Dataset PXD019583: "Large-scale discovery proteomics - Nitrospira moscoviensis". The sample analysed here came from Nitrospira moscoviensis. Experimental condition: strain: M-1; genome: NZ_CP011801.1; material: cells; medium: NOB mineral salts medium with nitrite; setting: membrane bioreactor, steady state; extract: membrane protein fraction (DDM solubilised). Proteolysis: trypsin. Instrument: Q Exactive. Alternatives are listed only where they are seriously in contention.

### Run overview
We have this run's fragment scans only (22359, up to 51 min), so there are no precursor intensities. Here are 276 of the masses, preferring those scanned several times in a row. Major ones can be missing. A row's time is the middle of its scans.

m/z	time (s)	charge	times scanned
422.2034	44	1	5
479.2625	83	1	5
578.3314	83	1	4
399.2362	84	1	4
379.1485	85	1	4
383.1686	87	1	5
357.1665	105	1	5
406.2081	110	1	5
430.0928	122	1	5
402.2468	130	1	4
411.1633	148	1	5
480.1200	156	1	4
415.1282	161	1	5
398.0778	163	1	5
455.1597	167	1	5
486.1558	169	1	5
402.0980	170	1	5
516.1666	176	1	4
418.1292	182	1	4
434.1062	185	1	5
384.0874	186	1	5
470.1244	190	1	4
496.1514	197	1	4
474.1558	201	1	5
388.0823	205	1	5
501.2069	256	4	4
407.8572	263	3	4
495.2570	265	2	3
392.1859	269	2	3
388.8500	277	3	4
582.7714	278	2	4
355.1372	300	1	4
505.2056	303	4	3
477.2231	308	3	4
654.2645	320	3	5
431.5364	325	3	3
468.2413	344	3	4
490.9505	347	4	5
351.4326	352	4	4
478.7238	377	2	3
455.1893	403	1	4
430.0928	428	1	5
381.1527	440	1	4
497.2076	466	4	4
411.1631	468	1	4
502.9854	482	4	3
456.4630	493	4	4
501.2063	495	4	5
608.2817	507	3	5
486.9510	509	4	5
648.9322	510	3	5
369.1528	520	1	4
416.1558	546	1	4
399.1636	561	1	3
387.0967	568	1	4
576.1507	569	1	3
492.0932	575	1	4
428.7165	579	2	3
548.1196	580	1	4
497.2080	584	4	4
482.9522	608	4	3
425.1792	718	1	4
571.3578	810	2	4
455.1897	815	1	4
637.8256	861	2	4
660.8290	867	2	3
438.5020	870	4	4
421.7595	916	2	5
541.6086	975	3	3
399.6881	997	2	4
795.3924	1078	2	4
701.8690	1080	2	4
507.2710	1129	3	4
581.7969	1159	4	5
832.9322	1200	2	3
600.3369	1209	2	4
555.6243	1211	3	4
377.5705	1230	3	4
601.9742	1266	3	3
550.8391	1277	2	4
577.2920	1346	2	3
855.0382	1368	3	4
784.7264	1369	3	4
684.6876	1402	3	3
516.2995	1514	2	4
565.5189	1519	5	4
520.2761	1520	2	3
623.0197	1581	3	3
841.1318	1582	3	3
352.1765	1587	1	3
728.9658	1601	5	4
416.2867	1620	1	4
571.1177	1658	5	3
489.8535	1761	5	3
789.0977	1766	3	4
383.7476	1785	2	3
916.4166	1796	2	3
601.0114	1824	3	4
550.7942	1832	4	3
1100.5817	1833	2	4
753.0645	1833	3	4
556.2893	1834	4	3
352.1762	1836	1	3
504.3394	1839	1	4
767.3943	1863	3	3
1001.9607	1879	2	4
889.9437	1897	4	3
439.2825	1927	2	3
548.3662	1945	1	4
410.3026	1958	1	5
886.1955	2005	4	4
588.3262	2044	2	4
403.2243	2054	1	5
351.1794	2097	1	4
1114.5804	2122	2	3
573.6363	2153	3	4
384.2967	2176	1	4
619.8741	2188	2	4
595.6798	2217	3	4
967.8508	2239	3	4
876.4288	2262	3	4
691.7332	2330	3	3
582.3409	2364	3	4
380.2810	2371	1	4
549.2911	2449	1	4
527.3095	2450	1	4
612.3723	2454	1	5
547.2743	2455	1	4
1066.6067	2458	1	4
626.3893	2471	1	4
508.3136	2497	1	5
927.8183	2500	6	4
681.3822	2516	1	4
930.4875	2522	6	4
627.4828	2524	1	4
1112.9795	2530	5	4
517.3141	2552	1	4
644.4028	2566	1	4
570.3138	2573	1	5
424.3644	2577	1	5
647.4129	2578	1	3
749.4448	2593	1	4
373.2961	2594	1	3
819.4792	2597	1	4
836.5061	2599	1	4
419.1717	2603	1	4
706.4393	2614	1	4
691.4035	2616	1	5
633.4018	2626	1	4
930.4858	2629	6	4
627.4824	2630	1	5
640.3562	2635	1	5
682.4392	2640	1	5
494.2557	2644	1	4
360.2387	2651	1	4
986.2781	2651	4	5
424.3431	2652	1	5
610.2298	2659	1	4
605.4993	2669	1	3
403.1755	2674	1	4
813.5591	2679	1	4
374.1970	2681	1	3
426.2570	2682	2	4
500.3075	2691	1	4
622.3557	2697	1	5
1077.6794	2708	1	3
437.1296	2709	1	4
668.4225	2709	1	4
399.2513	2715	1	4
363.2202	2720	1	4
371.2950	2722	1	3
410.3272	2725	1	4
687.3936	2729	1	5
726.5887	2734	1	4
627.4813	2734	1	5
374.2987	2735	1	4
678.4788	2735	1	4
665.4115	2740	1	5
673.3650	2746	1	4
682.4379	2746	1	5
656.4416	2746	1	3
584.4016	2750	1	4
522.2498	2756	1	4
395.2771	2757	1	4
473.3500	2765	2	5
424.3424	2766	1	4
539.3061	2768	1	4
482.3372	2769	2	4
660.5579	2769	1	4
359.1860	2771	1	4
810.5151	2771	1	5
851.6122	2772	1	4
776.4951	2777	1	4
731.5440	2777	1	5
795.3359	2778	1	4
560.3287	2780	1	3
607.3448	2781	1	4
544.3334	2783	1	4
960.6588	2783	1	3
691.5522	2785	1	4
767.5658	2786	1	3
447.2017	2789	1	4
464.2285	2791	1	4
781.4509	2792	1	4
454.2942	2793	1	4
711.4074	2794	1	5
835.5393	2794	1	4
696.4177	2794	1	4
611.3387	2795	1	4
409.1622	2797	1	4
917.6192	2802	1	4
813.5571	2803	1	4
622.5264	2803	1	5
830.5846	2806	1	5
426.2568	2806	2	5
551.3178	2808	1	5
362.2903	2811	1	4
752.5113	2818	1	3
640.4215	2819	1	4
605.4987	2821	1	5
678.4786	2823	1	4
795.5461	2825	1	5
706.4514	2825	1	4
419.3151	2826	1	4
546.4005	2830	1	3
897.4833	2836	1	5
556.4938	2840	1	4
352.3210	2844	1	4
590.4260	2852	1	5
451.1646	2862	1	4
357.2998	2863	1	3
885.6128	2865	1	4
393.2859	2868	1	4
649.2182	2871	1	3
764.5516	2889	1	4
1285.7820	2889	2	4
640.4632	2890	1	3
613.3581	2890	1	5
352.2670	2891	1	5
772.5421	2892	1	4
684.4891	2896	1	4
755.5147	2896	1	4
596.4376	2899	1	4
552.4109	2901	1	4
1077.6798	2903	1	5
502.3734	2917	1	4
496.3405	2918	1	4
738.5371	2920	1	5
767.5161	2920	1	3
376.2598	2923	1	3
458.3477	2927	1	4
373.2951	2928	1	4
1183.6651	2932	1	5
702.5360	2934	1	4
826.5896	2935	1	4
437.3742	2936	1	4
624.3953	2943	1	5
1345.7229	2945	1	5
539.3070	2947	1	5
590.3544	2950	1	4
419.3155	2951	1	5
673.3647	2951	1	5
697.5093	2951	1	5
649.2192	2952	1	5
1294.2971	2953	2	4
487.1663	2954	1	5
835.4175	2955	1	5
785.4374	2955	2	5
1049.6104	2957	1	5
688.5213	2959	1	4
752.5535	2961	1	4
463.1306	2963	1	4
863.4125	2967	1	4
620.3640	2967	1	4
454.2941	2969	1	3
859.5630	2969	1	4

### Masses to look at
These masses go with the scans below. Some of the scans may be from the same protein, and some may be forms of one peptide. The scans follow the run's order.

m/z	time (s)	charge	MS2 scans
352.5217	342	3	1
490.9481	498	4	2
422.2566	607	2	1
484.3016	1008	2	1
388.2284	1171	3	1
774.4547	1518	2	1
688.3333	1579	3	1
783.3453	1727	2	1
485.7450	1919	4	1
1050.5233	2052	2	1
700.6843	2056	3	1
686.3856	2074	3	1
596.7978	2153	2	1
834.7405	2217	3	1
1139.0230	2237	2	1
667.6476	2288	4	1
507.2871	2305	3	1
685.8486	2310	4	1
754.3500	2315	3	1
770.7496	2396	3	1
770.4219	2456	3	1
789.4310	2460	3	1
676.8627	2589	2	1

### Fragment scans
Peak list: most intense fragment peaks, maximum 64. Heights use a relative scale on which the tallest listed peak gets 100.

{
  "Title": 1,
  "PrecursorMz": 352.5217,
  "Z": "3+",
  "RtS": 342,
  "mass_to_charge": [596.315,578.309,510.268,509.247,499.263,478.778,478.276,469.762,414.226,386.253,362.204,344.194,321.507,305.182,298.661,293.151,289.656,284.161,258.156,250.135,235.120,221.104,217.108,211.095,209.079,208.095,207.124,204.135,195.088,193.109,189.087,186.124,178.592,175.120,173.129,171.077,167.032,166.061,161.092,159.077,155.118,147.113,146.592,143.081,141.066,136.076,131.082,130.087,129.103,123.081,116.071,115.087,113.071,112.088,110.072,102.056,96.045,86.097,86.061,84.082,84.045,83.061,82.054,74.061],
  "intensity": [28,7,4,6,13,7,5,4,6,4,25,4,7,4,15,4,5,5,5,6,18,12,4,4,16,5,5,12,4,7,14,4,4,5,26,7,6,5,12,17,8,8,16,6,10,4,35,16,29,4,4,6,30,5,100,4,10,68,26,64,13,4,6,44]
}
Hits: {"GTTSLPHGTGK": "99%"}
Source protein: Large ribosomal subunit protein uL1 (rplA, A0A0K2G9K8)
Marked peaks:
y1	147.113
y1++	74.061
y2	204.135
y3	305.182
y4	362.204
y5	499.263
y5++	250.135
y6	596.315
y6++	298.661
b2	159.077
y1-H2O	129.103
y1-NH3	130.087
y2-H2O	186.124
y4-H2O	344.194
y6-H2O	578.309
y6-H2O++	289.656
b2-H2O	141.066
a2	131.082
internal-TS-CO	161.092
internal-TS-H2O	171.077
internal-TS	189.087
internal-HG	195.088
internal-PH-CO	207.124
internal-PH	235.120
immonium K-NH3	84.082
immonium L/I	86.097
immonium H	110.072

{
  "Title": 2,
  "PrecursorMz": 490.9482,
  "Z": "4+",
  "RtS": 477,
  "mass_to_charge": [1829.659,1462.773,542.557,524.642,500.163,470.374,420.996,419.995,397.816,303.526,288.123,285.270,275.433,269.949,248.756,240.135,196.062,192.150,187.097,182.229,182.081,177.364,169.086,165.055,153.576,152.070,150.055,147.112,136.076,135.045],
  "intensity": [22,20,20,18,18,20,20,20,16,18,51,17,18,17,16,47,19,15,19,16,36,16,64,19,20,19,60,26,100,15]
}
Hits: unknown

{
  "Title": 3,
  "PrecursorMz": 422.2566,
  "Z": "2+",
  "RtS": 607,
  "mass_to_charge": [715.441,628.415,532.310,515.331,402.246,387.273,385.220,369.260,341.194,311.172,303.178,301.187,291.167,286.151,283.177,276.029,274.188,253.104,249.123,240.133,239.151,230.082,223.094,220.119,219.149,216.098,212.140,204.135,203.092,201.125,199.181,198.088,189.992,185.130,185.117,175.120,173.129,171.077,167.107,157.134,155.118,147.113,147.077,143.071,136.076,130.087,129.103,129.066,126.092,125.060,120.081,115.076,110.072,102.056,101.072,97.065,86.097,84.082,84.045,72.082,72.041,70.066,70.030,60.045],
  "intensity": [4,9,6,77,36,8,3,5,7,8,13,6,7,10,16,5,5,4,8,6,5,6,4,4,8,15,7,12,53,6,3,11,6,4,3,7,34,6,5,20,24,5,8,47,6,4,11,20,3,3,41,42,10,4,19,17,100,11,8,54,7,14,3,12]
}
Hits: {"QSLLAGVR": "55%", "QLSLAGVR": "20%", "SGLALVQR": "5%"}
Marked peaks (top candidate):
y1	175.120
y2	274.188
y4	402.246
y5	515.331
y6	628.415
y7	715.441
b2	216.098
y4-NH3	385.220
b2-H2O	198.088
b3-H2O	311.172
a1	101.072
a3	301.187
immonium S	60.045
immonium V	72.082
immonium Q-NH3	84.045
immonium L/I	86.097

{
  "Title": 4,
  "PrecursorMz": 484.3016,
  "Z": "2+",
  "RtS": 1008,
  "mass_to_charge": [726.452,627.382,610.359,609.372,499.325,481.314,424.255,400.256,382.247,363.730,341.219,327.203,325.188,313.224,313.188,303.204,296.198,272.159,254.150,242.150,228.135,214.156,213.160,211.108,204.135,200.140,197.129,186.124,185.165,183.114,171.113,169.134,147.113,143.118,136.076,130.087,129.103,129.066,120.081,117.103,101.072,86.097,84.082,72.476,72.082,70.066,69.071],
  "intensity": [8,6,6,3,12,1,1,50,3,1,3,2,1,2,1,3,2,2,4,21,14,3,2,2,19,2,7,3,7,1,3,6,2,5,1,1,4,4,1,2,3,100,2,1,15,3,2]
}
Hits: {"AGIVQVPVGK": "99%"}
Source protein: Large ribosomal subunit protein uL1 (rplA, A0A0K2G9K8)
Marked peaks:
y1	147.113
y2	204.135
y3	303.204
y4	400.256
y5	499.325
y6	627.382
y7	726.452
y7++	363.730
b2	129.066
b3	242.150
b4	341.219
y1-H2O	129.103
y1-NH3	130.087
y2-H2O	186.124
y4-H2O	382.247
y6-NH3	610.359
a2	101.072
a3	214.156
a4	313.224
internal-GI-CO	143.118
internal-VP-CO	169.134
internal-GI	171.113
internal-IV-CO	185.165
internal-VP	197.129
internal-VQ-CO	200.140
internal-IV	213.160
internal-VQ	228.135
internal-PVG	254.150
internal-VPV	296.198
internal-QVP	325.188
internal-VQV	327.203
internal-VQVP	424.255
immonium P	70.066
immonium V	72.082
immonium K-NH3	84.082
immonium L/I	86.097

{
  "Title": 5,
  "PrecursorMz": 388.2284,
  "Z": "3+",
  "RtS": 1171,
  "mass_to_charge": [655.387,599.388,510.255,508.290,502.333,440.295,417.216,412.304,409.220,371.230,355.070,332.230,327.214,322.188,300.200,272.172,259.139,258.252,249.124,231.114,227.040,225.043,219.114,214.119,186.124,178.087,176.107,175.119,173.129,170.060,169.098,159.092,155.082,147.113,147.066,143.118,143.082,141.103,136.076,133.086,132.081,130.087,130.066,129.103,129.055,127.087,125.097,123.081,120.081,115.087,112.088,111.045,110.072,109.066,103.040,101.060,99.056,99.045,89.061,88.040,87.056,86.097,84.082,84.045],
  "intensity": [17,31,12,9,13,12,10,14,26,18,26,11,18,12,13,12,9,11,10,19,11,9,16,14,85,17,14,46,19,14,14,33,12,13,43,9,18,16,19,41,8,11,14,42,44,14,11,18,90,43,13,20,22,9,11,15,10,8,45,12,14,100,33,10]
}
Hits: {"RLGLTNVSFR": "99%"}
Source protein: Putative Ubiquinone/menaquinone biosynthesis methyltransferase UbiE (NITMOv2_4119, A0A0K2GHU6)
Marked peaks:
y1	175.119
y2	322.188
y3	409.220
y4	508.290
b3	327.214
b4	440.295
b6	655.387
b2-NH3++	127.087
a4	412.304
immonium L/I	86.097
immonium N	87.056
immonium R-NH3	112.088
immonium F	120.081

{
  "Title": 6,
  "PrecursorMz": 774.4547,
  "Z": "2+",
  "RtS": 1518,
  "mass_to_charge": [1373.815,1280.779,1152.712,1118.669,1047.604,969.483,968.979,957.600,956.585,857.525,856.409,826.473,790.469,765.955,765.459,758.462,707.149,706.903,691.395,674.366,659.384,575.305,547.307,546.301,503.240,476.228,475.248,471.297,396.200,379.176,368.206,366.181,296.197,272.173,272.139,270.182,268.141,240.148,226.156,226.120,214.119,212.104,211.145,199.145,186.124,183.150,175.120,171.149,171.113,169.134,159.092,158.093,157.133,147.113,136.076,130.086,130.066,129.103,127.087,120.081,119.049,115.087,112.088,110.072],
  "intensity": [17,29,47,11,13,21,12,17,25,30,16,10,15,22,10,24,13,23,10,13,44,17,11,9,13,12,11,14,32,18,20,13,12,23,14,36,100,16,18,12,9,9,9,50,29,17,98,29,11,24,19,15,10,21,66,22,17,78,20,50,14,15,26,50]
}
Hits: {"[Gln->pyro-Glu]-QRQPVVVVGTVLNR": "99%"}
Source protein: Penicillin-binding protein activator LpoB (NITMOv2_3177, A0A0K2GF46)
Marked peaks:
y1	175.120
y6	659.384
y7	758.462
y8	857.525
y9	956.585
y11	1152.712
y12	1280.779
b2	268.141
b3	396.200
b6	691.395
b7	790.469
b10	1047.604
b13	1373.815
y1-NH3	158.093
y2-NH3	272.139
b3-NH3	379.176
b4-H2O	475.248
b4-NH3	476.228
b5-NH3	575.305
b6-NH3	674.366
a2	240.148
a3	368.206
precursor-H2O++	765.459
precursor-NH3++	765.955
internal-VV-CO	171.149
internal-VV	199.145
internal-QP	226.120
internal-PVV	296.197
immonium R-NH3	112.088

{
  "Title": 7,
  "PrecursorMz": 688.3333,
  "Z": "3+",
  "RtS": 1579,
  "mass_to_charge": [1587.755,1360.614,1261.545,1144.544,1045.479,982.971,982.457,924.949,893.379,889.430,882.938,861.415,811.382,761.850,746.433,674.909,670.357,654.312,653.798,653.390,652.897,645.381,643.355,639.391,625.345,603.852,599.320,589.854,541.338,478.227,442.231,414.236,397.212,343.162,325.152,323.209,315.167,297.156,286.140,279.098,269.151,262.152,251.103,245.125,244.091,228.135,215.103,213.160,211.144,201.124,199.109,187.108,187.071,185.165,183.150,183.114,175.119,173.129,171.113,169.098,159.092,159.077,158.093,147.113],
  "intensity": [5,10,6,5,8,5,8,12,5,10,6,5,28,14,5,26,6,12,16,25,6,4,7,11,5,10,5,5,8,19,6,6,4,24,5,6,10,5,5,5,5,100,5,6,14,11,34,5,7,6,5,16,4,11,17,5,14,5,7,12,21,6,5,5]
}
Hits: {"VDAGVVTDLSGRWNDTDSR": "99%"}
Source protein: Penicillin-binding protein activator LpoB (NITMOv2_3177, A0A0K2GF46)
Marked peaks:
y1	175.119
y2	262.152
y4	478.227
y7	893.379
y13++	761.850
y14++	811.382
y16++	889.430
y17++	924.949
y18++	982.457
b2	215.103
b3	286.140
b4	343.162
b5	442.231
y1-NH3	158.093
y2-NH3	245.125
b4-H2O	325.152
a2	187.108
a4	315.167
a5	414.236
internal-DA-CO	159.077
internal-VT-CO	173.129
internal-VT-H2O	183.114
internal-DA	187.071
internal-VT	201.124
internal-AGV	228.135
internal-DAG	244.091
immonium W	159.092

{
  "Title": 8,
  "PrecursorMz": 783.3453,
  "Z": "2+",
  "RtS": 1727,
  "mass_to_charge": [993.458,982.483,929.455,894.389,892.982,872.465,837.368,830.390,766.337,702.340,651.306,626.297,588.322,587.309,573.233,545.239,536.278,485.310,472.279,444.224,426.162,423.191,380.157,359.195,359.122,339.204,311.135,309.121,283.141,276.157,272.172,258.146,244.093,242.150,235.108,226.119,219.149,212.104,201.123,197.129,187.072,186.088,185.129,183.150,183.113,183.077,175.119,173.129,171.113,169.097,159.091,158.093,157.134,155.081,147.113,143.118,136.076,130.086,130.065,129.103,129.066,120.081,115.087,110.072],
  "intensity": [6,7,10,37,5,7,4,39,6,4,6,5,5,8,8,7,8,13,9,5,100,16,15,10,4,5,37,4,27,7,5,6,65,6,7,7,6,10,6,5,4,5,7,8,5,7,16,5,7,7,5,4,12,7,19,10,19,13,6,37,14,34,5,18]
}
Hits: {"[Gln->pyro-Glu]-QAGADFVGADDLM[Oxidation]EK": "99%"}
Source protein: Large ribosomal subunit protein uL1 (rplA, A0A0K2G9K8)
Marked peaks:
y1	147.113
y2	276.157
y3	423.191
y4	536.278
y5	651.306
y6	766.337
y7	837.368
y8	894.389
y9	993.458
b2	183.077
b4	311.135
b5	426.162
b6	573.233
y1-H2O	129.103
y1-NH3	130.086
y2-H2O	258.146
y3-CH4SO	359.195
y4-CH4SO	472.279
y5-CH4SO	587.309
y8-CH4SO	830.390
y9-CH4SO	929.455
a2	155.081
a3	212.104
a4	283.141
a6	545.239
internal-AG	129.066
internal-AD	187.072
internal-GAD	244.093
internal-GADD	359.122
immonium F	120.081

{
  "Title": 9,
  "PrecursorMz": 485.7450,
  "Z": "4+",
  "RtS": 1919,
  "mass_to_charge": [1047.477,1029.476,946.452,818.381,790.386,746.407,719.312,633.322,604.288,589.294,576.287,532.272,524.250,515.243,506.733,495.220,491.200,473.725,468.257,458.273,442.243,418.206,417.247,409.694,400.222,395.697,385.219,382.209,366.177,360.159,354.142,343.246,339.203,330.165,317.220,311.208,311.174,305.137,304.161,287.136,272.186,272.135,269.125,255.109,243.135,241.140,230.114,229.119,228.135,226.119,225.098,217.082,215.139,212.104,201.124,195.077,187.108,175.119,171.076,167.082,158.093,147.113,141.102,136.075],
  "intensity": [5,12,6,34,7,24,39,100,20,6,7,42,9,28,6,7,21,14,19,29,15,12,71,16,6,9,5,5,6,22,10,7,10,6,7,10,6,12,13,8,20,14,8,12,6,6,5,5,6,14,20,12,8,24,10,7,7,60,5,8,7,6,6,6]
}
Hits: {"SHEHIDVQTFITDLER": "99%"}
Source protein: Penicillin-binding protein activator LpoB (NITMOv2_3177, A0A0K2GF46)
Marked peaks:
y1	175.119
y2	304.161
y3	417.247
y4	532.272
y5	633.322
y6	746.407
b2	225.098
b3	354.142
b4	491.200
b5	604.288
b6	719.312
b6++	360.159
b7	818.381
b7++	409.694
b8	946.452
b8++	473.725
b9	1047.477
b9++	524.250
y1-NH3	158.093
y2-NH3	287.136
y3-NH3	400.222
y4-NH3	515.243
b9-H2O	1029.476
a5	576.287
a7	790.386
internal-ID-CO	201.124
internal-QT-H2O	212.104
internal-IT	215.139
internal-TD	217.082
internal-VQ	228.135
internal-ID	229.119
internal-QT	230.114
internal-LE	243.135
internal-ITD	330.165
internal-HID	366.177
internal-EHID	495.220

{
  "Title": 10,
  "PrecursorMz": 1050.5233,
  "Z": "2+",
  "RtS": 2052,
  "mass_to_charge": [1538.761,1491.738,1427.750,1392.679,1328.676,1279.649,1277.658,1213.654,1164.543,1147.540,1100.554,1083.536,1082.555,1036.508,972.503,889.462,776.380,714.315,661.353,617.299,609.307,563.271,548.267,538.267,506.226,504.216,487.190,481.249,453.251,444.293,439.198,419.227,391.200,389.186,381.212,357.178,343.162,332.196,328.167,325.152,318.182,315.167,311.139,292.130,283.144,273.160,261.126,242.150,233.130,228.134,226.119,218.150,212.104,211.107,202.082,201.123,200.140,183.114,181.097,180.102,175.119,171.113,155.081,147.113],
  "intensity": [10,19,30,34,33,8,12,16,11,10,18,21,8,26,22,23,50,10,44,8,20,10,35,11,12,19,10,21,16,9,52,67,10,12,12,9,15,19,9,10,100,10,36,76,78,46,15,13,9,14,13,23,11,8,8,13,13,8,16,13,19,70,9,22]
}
Hits: {"AVFYQVDLQM[Oxidation]IDLESNAK": "99%"}
Source protein: Penicillin-binding protein activator LpoB (NITMOv2_3177, A0A0K2GF46)
Marked peaks:
y1	147.113
y2	218.150
y3	332.196
y4	419.227
y5	548.267
y6	661.353
y7	776.380
y8	889.462
y9	1036.508
y10	1164.543
y11	1277.658
y12	1392.679
y13	1491.738
b2	171.113
b3	318.182
b4	481.249
b5	609.307
y2-H2O	200.140
y2-NH3	201.123
y3-NH3	315.167
y9-CH4SO	972.503
y10-CH4SO	1100.554
y10-NH3	1147.540
y11-CH4SO	1213.654
y12-CH4SO	1328.676
y13-CH4SO	1427.750
a4	453.251
internal-SN	202.082
internal-QV	228.134
internal-LQ	242.150
internal-M[Oxidation]I	261.126
internal-FY-CO	283.144
internal-YQ	292.130
internal-FY	311.139
internal-QVD	343.162
internal-DLQ	357.178
internal-LQM[Oxidation]	389.186
internal-YQV	391.200
internal-FYQ	439.198
internal-DLQM[Oxidation]	504.216
internal-YQVD	506.226
internal-VFYQ	538.267

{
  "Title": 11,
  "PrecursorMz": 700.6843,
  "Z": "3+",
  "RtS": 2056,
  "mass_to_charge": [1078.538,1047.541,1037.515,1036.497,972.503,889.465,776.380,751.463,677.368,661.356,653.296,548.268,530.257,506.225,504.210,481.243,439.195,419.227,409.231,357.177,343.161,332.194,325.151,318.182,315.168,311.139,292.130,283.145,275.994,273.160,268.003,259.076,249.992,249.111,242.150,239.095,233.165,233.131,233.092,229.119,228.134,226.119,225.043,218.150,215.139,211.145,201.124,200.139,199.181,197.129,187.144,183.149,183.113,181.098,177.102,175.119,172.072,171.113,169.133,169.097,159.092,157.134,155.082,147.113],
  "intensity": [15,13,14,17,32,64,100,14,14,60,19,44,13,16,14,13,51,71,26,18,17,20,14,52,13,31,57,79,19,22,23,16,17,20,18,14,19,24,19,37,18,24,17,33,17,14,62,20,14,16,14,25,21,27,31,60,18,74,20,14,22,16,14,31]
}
The same neutral mass as scan 10, at another charge and at about the same time. The peaks in common include that scan's y2, y3, y4, y5, y6, y7, y8 and y9.
Hits: {"AVFYQVDLQM[Oxidation]IDLESNAK": "99%"}
Source protein: Penicillin-binding protein activator LpoB (NITMOv2_3177, A0A0K2GF46)
Marked peaks:
y1	147.113
y2	218.150
y3	332.194
y4	419.227
y5	548.268
y6	661.356
y7	776.380
y8	889.465
y9	1036.497
b2	171.113
b3	318.182
b4	481.243
y2-H2O	200.139
y2-NH3	201.124
y3-NH3	315.168
y5-H2O	530.257
y9-CH4SO	972.503
internal-QVD	343.161
internal-DLQ	357.177
internal-FYQ	439.195
internal-DLQM[Oxidation]	504.210
internal-YQVD	506.225

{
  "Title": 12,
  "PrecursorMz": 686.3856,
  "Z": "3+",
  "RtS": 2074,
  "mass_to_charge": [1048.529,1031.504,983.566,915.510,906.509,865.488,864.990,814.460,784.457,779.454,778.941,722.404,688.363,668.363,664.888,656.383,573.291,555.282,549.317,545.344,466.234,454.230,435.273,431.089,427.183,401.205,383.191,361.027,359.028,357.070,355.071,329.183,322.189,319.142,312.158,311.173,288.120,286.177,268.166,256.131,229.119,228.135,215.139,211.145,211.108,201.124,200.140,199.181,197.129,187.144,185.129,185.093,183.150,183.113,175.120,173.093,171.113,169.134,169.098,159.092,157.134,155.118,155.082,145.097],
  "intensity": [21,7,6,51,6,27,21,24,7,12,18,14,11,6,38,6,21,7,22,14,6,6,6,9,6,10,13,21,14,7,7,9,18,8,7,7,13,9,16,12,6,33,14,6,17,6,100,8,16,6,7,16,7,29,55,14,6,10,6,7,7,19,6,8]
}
Hits: {"NLTTALDQSIGRLELGTVR": "90%"}
Source protein: ABC-type transport system, ATPase component (NITMOv2_1175, A0A0K2G9F7)
Marked peaks:
y1	175.120
y5	545.344
y12++	664.888
y13++	722.404
y14++	778.941
y15++	814.460
y16++	864.990
y17++	915.510
b2	228.135
b3	329.183
y6-H2O	656.383
y9-NH3	983.566
y17-H2O++	906.509
b2-NH3	211.108
b3-H2O	311.173
b3-NH3	312.158
a2	200.140
internal-TA-CO	145.097
internal-TA-H2O	155.082
internal-AL-CO	157.134
internal-IG	171.113
internal-TA	173.093
internal-SI-H2O	183.113
internal-AL	185.129
internal-LT-CO	187.144
internal-LT-H2O	197.129
internal-SI	201.124
internal-LT	215.139
internal-LD	229.119
internal-TAL-H2O	268.166
internal-TAL	286.177
internal-TALD	401.205
y16++ isotope	865.488

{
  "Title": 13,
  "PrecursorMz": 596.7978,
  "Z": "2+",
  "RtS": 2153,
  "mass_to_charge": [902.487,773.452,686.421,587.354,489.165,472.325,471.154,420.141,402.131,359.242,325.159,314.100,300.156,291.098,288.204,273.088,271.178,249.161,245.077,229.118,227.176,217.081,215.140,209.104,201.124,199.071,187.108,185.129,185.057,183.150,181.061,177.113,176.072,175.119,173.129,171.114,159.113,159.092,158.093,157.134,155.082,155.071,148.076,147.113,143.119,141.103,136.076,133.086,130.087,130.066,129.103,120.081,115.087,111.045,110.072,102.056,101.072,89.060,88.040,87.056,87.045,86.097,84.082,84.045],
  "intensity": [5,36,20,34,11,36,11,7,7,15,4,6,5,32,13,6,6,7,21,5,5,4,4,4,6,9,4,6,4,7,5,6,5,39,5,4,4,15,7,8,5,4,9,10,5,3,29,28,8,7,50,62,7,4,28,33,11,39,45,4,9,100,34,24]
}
Hits: {"[Formyl]-FDESVDLALR": "85%"}
Source protein: Large ribosomal subunit protein uL1 (rplA, A0A0K2G9K8)
Marked peaks:
y1	175.119
y2	288.204
y3	359.242
y4	472.325
y5	587.354
y6	686.421
y7	773.452
b1	176.072
b2	291.098
b3	420.141
y1-NH3	158.093
y2-NH3	271.178
b2-H2O	273.088
b3-H2O	402.131
b4-H2O	489.165
a1	148.076
internal-LA-CO	157.134
internal-SV-CO	159.113
internal-LA	185.129
internal-SV	187.108
internal-ES-H2O	199.071
internal-DL-CO	201.124
internal-ES	217.081
internal-DL	229.118
internal-DE	245.077
internal-DLA	300.156
immonium E-H2O	84.045
immonium L/I	86.097
immonium D	88.040
immonium E	102.056
immonium F	120.081

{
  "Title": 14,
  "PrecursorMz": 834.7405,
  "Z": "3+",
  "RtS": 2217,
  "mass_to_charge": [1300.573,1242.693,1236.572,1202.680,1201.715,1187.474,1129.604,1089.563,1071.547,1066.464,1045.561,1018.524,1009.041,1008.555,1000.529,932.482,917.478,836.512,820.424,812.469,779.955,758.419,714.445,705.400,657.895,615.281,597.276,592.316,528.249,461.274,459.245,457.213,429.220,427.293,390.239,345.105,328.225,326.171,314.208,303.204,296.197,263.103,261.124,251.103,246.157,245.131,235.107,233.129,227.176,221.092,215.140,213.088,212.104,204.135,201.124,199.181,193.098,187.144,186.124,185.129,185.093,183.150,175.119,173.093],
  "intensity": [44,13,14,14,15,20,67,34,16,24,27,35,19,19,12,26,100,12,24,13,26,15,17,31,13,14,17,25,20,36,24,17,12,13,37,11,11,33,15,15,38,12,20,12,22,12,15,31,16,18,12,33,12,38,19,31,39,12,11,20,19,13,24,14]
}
Hits: {"IKGGWM[Oxidation]DFDYAIATPDLMASVGK": "99%"}
Source protein: Large ribosomal subunit protein uL1 (rplA, A0A0K2G9K8)
Marked peaks:
y2	204.135
y3	303.204
y4	390.239
y5	461.274
y6	592.316
y7	705.400
y8	820.424
y9	917.478
y9++	459.245
y10	1018.524
y11	1089.563
b9	1066.464
b11	1300.573
y2-H2O	186.124
y11-H2O	1071.547
b11-CH4SO	1236.572
internal-PDL	326.171
internal-PDLM	457.213
internal-PDLMA	528.249
internal-PDLMAS	615.281
Another precursor seems to contribute: VTLILPGYPGLLADAR, charge 2, m/z 834.99; its peaks: y1 175.119, b2 201.124, y2 246.157, b3 314.208, b4 427.293, y8 812.469, y11 1129.604, y12 1242.693

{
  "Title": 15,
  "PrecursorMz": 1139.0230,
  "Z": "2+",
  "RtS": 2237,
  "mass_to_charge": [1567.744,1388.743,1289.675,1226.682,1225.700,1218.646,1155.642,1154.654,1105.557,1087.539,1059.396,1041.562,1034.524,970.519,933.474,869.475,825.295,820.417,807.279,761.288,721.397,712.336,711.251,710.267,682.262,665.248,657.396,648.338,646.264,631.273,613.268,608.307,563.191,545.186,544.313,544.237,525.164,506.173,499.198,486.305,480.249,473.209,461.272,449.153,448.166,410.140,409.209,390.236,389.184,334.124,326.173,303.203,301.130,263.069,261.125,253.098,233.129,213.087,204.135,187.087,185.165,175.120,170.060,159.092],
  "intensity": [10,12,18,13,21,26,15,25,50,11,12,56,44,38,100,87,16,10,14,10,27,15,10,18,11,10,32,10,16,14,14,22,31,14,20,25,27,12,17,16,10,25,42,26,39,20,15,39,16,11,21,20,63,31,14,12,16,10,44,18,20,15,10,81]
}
Compared with scan 14, this peptide measures about 225.17 Da lighter. The peaks in common include scan 14's y2, y3, y4 and y5.
Hits: {"GGWM[Oxidation]DFDYAIATPDLM[Oxidation]ASVGK": "99%"}
Source protein: Large ribosomal subunit protein uL1 (rplA, A0A0K2G9K8)
Marked peaks:
y2	204.135
y3	303.203
y4	390.236
y5	461.272
y6	608.307
y7	721.397
y9	933.474
y10	1034.524
y11	1105.557
y12	1218.646
y13	1289.675
b3	301.130
b4	448.166
b5	563.191
b6	710.267
b7	825.295
b9	1059.396
y6-CH4SO	544.313
y7-CH4SO	657.396
y9-CH4SO	869.475
y10-CH4SO	970.519
y11-CH4SO	1041.562
y11-H2O	1087.539
y14-CH4SO	1388.743
b5-CH4SO	499.198
b5-H2O	545.186
b6-CH4SO	646.264
b7-CH4SO	761.288
b7-H2O	807.279
internal-PD	213.087
internal-M[Oxidation]D	263.069
internal-PDL	326.173
internal-WM[Oxidation]	334.124
internal-M[Oxidation]DF	410.140
internal-WM[Oxidation]D	449.153
internal-PDLM[Oxidation]	473.209
internal-GWM[Oxidation]D	506.173
internal-M[Oxidation]DFD	525.164
internal-PDLM[Oxidation]AS	631.273
immonium W	159.092

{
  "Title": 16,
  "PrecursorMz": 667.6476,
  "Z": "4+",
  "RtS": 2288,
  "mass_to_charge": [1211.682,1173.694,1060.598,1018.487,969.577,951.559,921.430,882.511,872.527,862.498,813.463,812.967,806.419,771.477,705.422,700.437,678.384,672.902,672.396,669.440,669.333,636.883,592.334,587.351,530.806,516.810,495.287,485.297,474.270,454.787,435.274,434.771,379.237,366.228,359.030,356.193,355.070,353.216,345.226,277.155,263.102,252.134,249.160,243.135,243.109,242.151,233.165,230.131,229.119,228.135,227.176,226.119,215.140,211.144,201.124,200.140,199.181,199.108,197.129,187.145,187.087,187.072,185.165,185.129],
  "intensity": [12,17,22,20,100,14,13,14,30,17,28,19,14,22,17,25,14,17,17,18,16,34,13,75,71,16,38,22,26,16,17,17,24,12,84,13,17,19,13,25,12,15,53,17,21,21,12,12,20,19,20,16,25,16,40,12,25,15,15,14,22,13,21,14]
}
Hits: {"AHRLNLLNGAIVAIGNAPTALLEVAR": "90%"}
Source protein: Cobalt-precorrin-8X methylmutase (cbiC, A0A0K2GAX8)
Marked peaks:
y3	345.226
y4	474.270
y5	587.351
y6	700.437
y7	771.477
y8	872.527
y9	969.577
y9++	485.297
y12	1211.682
b5	592.334
b6	705.422
b6++	353.216
b9++	495.287
b10	1060.598
b10++	530.806
b11	1173.694
b12++	636.883
b13++	672.396
y9-H2O	951.559
internal-GAI	242.151
internal-NGA	243.109
internal-LNGA	356.193
b13++ isotope	672.902

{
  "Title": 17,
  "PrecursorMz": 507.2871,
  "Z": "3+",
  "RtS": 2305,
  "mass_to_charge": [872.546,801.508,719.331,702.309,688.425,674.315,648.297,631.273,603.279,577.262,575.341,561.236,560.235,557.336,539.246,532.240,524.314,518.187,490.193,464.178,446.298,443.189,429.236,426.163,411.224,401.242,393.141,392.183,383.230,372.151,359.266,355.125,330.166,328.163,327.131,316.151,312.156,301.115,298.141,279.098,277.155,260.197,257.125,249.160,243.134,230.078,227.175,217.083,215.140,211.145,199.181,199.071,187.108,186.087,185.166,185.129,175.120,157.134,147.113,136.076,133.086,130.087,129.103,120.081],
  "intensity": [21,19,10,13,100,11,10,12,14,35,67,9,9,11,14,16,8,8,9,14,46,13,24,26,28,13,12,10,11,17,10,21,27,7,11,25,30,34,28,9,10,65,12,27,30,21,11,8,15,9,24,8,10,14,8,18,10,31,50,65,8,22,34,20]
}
Hits: {"LYDNAAAIIESVIK": "99%"}
Source protein: Large ribosomal subunit protein uL1 (rplA, A0A0K2G9K8)
Marked peaks:
y1	147.113
y2	260.197
y3	359.266
y4	446.298
y5	575.341
y6	688.425
y7	801.508
y8	872.546
b2	277.155
b3	392.183
b5	577.262
b6	648.297
b7	719.331
y1-H2O	129.103
y1-NH3	130.087
y4-NH3++	215.140
y5-H2O	557.336
b5-NH3	560.235
b6-NH3	631.273
b7-NH3	702.309
a2	249.160
internal-AI-CO	157.134
internal-AI	185.129
internal-NA	186.087
internal-SV	187.108
internal-ES-H2O	199.071
internal-II-CO	199.181
internal-ES	217.083
internal-II	227.175
internal-DN	230.078
internal-IE	243.134
internal-NAA	257.125
internal-YD	279.098
internal-ESV-H2O	298.141
internal-DNA	301.115
internal-IES-H2O	312.156
internal-ESV	316.151
internal-NAAA	328.163
internal-IES	330.166
internal-DNAA	372.151
internal-YDN	393.141
internal-IESV	429.236
internal-YDNA	464.178
immonium Y	136.076

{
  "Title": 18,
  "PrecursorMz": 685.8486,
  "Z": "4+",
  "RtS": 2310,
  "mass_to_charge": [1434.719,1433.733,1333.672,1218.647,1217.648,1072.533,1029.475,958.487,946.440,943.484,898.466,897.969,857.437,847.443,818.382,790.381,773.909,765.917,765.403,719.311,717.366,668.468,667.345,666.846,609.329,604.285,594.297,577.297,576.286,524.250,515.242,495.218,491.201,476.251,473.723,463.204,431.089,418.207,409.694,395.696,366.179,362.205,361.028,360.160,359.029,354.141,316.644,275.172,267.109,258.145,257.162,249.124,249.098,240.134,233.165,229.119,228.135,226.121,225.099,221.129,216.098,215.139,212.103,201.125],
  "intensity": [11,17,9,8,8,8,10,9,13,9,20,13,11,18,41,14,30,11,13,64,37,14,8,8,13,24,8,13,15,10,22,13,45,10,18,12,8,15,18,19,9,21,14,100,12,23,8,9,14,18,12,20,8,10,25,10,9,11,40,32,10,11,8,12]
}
Against scan 9, this peptide measures about 800.41 Da heavier. Shared peaks include scan 9's b5, b6, b6++, b7, b7++, b8, b8++ and b9++. Shifted by that mass: scan 9's y3 to 1217.648 (y10 here), y5 to 1433.733 (y12 here).
Hits: {"SHEHIDVQTFITDLERELTNSQK": "99%"}
Source protein: Penicillin-binding protein activator LpoB (NITMOv2_3177, A0A0K2GF46)
Marked peaks:
y2	275.172
y3	362.205
y4	476.251
y5	577.297
y10	1217.648
y10++	609.329
y11++	666.846
y12	1433.733
y12++	717.366
y13++	773.909
y14++	847.443
y15++	897.969
b2	225.099
b3	354.141
b4	491.201
b5	604.285
b6	719.311
b6++	360.160
b7	818.382
b7++	409.694
b8	946.440
b8++	473.723
b9++	524.250
y2-H2O	257.162
y2-NH3	258.145
y13-NH3++	765.403
b9-H2O	1029.475
b9-H2O++	515.242
a4	463.204
a5	576.286
a7	790.381
internal-ID-CO	201.125
internal-IT	215.139
internal-TN	216.098
internal-TF-CO	221.129
internal-VQ	228.135
internal-ID	229.119
internal-HE-H2O	249.098
internal-TF	249.124
internal-HE	267.109
internal-HID	366.179
internal-EHID	495.218
y11++ isotope	667.345
y15++ isotope	898.466
y10 isotope	1218.647

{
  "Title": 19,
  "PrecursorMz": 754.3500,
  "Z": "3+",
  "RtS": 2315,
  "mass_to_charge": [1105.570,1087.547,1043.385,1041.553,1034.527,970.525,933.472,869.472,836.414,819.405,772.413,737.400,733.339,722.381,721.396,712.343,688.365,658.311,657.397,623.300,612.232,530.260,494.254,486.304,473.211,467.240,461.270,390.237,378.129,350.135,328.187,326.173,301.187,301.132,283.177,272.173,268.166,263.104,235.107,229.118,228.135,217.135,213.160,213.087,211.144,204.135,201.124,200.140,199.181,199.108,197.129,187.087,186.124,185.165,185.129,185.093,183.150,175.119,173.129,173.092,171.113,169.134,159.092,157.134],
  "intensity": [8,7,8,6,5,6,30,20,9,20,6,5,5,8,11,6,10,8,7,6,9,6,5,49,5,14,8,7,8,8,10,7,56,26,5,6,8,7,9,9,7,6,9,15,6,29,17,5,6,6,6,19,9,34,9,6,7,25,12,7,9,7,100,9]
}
Relative to scan 15, this peptide measures about 16.00 Da lighter. The peaks in common include that scan's b3, y2, y4, y5, y7, y9, y10 and y11. Moved by the same mass: that scan's b9 to 1043.385.
Hits: {"GGWMDFDYAIATPDLM[Oxidation]ASVGK": "99%"}
Source protein: Large ribosomal subunit protein uL1 (rplA, A0A0K2G9K8)
Marked peaks:
y2	204.135
y4	390.237
y5	461.270
y7	721.396
y8	836.414
y9	933.472
y9++	467.240
y10	1034.527
y11	1105.570
b3	301.132
b9	1043.385
y2-H2O	186.124
y7-CH4SO	657.397
y8-NH3	819.405
y9-CH4SO	869.472
y10-CH4SO	970.525
y11-CH4SO	1041.553
y11-H2O	1087.547
internal-PDL	326.173
internal-DYA	350.135
internal-DFD	378.129
immonium W	159.092

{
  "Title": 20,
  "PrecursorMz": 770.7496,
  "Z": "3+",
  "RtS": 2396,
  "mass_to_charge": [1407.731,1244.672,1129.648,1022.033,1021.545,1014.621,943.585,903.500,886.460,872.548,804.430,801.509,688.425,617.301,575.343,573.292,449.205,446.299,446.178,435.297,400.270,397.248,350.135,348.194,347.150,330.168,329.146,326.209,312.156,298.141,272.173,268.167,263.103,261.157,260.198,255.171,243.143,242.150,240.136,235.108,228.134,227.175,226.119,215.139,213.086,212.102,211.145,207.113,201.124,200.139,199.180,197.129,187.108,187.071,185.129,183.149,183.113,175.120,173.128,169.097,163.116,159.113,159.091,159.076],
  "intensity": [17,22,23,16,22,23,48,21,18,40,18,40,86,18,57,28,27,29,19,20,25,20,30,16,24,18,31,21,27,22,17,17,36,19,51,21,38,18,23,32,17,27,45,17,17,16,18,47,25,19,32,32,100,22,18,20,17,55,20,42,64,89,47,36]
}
Relative to scan 17, the neutral mass is about 790.39 Da heavier. The peaks in common include scan 17's y2, y4, y5, y6, y7 and y8.
Hits: {"VSFDVNKLYDN[Deamidated]AAAIIESVIK": "99%"}
Source protein: Large ribosomal subunit protein uL1 (rplA, A0A0K2G9K8)
Marked peaks:
y2	260.198
y4	446.299
y5	575.343
y6	688.425
y7	801.509
y8	872.548
y9	943.585
y10	1014.621
y11	1129.648
y12	1244.672
y13	1407.731
b2	187.108
b4	449.205
b8	903.500
y4-NH3++	215.139
b2-H2O	169.097
a2	159.113
internal-IES-H2O	312.156
internal-DVN	329.146
internal-IES	330.168
internal-SFD	350.135

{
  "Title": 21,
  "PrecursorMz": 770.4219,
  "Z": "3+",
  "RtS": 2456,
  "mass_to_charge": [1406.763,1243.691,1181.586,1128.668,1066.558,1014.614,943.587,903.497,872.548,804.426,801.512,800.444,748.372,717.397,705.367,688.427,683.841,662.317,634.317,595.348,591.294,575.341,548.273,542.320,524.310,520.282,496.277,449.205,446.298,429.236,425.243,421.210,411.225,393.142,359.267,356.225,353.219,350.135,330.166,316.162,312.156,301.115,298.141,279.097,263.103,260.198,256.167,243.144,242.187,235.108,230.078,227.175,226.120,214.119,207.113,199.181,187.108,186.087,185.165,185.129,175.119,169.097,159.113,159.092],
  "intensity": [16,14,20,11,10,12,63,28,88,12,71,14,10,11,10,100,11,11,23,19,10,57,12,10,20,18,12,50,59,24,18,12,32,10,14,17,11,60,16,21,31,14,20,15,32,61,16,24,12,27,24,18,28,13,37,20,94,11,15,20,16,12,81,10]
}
Relative to scan 20, this peptide measures about 0.98 Da lighter. Shared peaks include scan 20's y2, y4, y5, y6, y7, y8, y9 and y10. Moved by the same mass: that scan's y11 to 1128.668, y12 to 1243.691, y13 to 1406.763.
Hits: {"VSFDVNKLYDNAAAIIESVIK": "99%"}
Source protein: Large ribosomal subunit protein uL1 (rplA, A0A0K2G9K8)
Marked peaks:
y2	260.198
y3	359.267
y4	446.298
y5	575.341
y6	688.427
y7	801.512
y8	872.548
y9	943.587
y10	1014.614
y11	1128.668
y12	1243.691
y13	1406.763
b2	187.108
b4	449.205
b5	548.273
b6	662.317
b8	903.497
b9	1066.558
b10	1181.586
b10++	591.294
b12++	683.841
y2-H2O	242.187
b2-H2O	169.097
a2	159.113
a4	421.210
a5	520.282
a6	634.317
internal-AI	185.129
internal-NA	186.087
internal-II-CO	199.181
internal-SF-CO	207.113
internal-VN	214.119
internal-II	227.175
internal-DN	230.078
internal-SF	235.108
internal-NK	243.144
internal-AAI	256.167
internal-FD	263.103
internal-YD	279.097
internal-DNA	301.115
internal-IES-H2O	312.156
internal-IES	330.166
internal-SFD	350.135
internal-YDN	393.142
internal-IESV	429.236

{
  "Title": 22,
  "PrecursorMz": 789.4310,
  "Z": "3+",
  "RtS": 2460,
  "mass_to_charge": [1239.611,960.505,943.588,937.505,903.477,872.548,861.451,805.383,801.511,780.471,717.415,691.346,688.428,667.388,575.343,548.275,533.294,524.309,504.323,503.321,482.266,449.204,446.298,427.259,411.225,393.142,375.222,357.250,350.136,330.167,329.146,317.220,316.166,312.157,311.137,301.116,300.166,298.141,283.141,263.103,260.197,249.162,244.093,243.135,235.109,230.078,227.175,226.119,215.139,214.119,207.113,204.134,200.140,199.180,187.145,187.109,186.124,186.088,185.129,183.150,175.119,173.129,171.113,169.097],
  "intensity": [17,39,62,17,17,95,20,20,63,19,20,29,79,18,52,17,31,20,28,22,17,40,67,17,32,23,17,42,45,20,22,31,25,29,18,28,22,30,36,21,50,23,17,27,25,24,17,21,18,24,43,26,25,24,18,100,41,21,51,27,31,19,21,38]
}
Relative to scan 21, this peptide measures about 57.03 Da heavier. The peaks in common include scan 21's b5, y2, y4, y5, y6, y7, y8 and y9.
Hits: {"VSFDVNK[Carbamidomethyl]LYDNAAAIIESVIK": "65%"}
Source protein: Large ribosomal subunit protein uL1 (rplA, A0A0K2G9K8), if the peptide is right
Marked peaks:
y2	260.197
y4	446.298
y5	575.343
y6	688.428
y7	801.511
y8	872.548
y9	943.588
b2	187.109
b4	449.204
b5	548.275
y4-NH3++	215.139
b2-H2O	169.097
b3-H2O	316.166
internal-AAA	214.119
internal-DNA	301.116
internal-IES-H2O	312.157
internal-DVN	329.146
internal-IES	330.167
internal-SFD	350.136
internal-YDN	393.142
internal-AIIE	427.259

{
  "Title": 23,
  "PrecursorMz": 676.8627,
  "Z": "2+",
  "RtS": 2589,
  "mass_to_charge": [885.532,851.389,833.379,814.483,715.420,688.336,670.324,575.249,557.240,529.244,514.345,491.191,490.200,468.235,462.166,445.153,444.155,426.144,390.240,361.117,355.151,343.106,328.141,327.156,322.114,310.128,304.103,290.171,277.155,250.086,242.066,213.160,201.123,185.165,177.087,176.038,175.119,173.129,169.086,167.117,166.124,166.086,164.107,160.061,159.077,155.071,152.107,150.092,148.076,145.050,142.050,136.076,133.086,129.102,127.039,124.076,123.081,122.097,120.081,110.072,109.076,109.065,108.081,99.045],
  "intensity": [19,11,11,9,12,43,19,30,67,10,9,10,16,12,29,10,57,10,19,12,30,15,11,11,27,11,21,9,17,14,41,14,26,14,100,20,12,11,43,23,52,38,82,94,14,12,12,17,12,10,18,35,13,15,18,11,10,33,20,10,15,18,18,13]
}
Hits: not identified

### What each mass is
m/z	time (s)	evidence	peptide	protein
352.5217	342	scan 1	GTTSLPHGTGK	rplA
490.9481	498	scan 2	unlabelled	-
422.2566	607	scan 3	QSLLAGVR (uncertain)	-
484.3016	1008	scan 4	AGIVQVPVGK	rplA
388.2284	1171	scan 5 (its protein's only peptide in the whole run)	RLGLTNVSFR	Putative Ubiquinone/menaquinone biosynthesis methyltransferase UbiE (A0A0K2GHU6) (rests on one peptide)
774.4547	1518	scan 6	[Gln->pyro-Glu]-QRQPVVVVGTVLNR	Penicillin-binding protein activator LpoB (A0A0K2GF46)
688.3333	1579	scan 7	VDAGVVTDLSGRWNDTDSR	Penicillin-binding protein activator LpoB (A0A0K2GF46)
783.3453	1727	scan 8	[Gln->pyro-Glu]-QAGADFVGADDLM[Oxidation]EK	rplA
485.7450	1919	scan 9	SHEHIDVQTFITDLER	Penicillin-binding protein activator LpoB (A0A0K2GF46)
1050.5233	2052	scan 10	AVFYQVDLQM[Oxidation]IDLESNAK	Penicillin-binding protein activator LpoB (A0A0K2GF46)
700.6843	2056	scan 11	AVFYQVDLQM[Oxidation]IDLESNAK	Penicillin-binding protein activator LpoB (A0A0K2GF46)
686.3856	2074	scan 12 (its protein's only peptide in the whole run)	NLTTALDQSIGRLELGTVR	ABC-type transport system, ATPase component (A0A0K2G9F7) (rests on one peptide)
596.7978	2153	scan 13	[Formyl]-FDESVDLALR	rplA
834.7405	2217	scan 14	IKGGWM[Oxidation]DFDYAIATPDLMASVGK	rplA
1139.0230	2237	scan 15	GGWM[Oxidation]DFDYAIATPDLM[Oxidation]ASVGK	rplA
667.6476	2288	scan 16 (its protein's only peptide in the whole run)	AHRLNLLNGAIVAIGNAPTALLEVAR	cbiC (rests on one peptide)
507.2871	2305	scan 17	LYDNAAAIIESVIK	rplA
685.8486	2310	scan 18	SHEHIDVQTFITDLERELTNSQK	Penicillin-binding protein activator LpoB (A0A0K2GF46)
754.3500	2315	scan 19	GGWMDFDYAIATPDLM[Oxidation]ASVGK	rplA
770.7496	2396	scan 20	VSFDVNKLYDN[Deamidated]AAAIIESVIK	rplA
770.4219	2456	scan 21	VSFDVNKLYDNAAAIIESVIK	rplA
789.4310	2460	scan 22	VSFDVNK[Carbamidomethyl]LYDNAAAIIESVIK (uncertain)	rplA, if the peptide is right
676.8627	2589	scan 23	unlabelled	-

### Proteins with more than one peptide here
- Scans 1, 4, 8, 13, 14, 15, 17, 19, 20 and 21: 8 peptides of Large ribosomal subunit protein uL1 (rplA, A0A0K2G9K8). These scans cover residues 34-43, 57-67, 85-122 and 164-194 of its 230 residues. Scan 22 may belong here too.
- Scans 6, 7, 9, 10, 11 and 18: 5 peptides of Penicillin-binding protein activator LpoB (NITMOv2_3177, A0A0K2GF46). These scans cover residues 31-49, 73-109 and 167-184 of its 203 residues.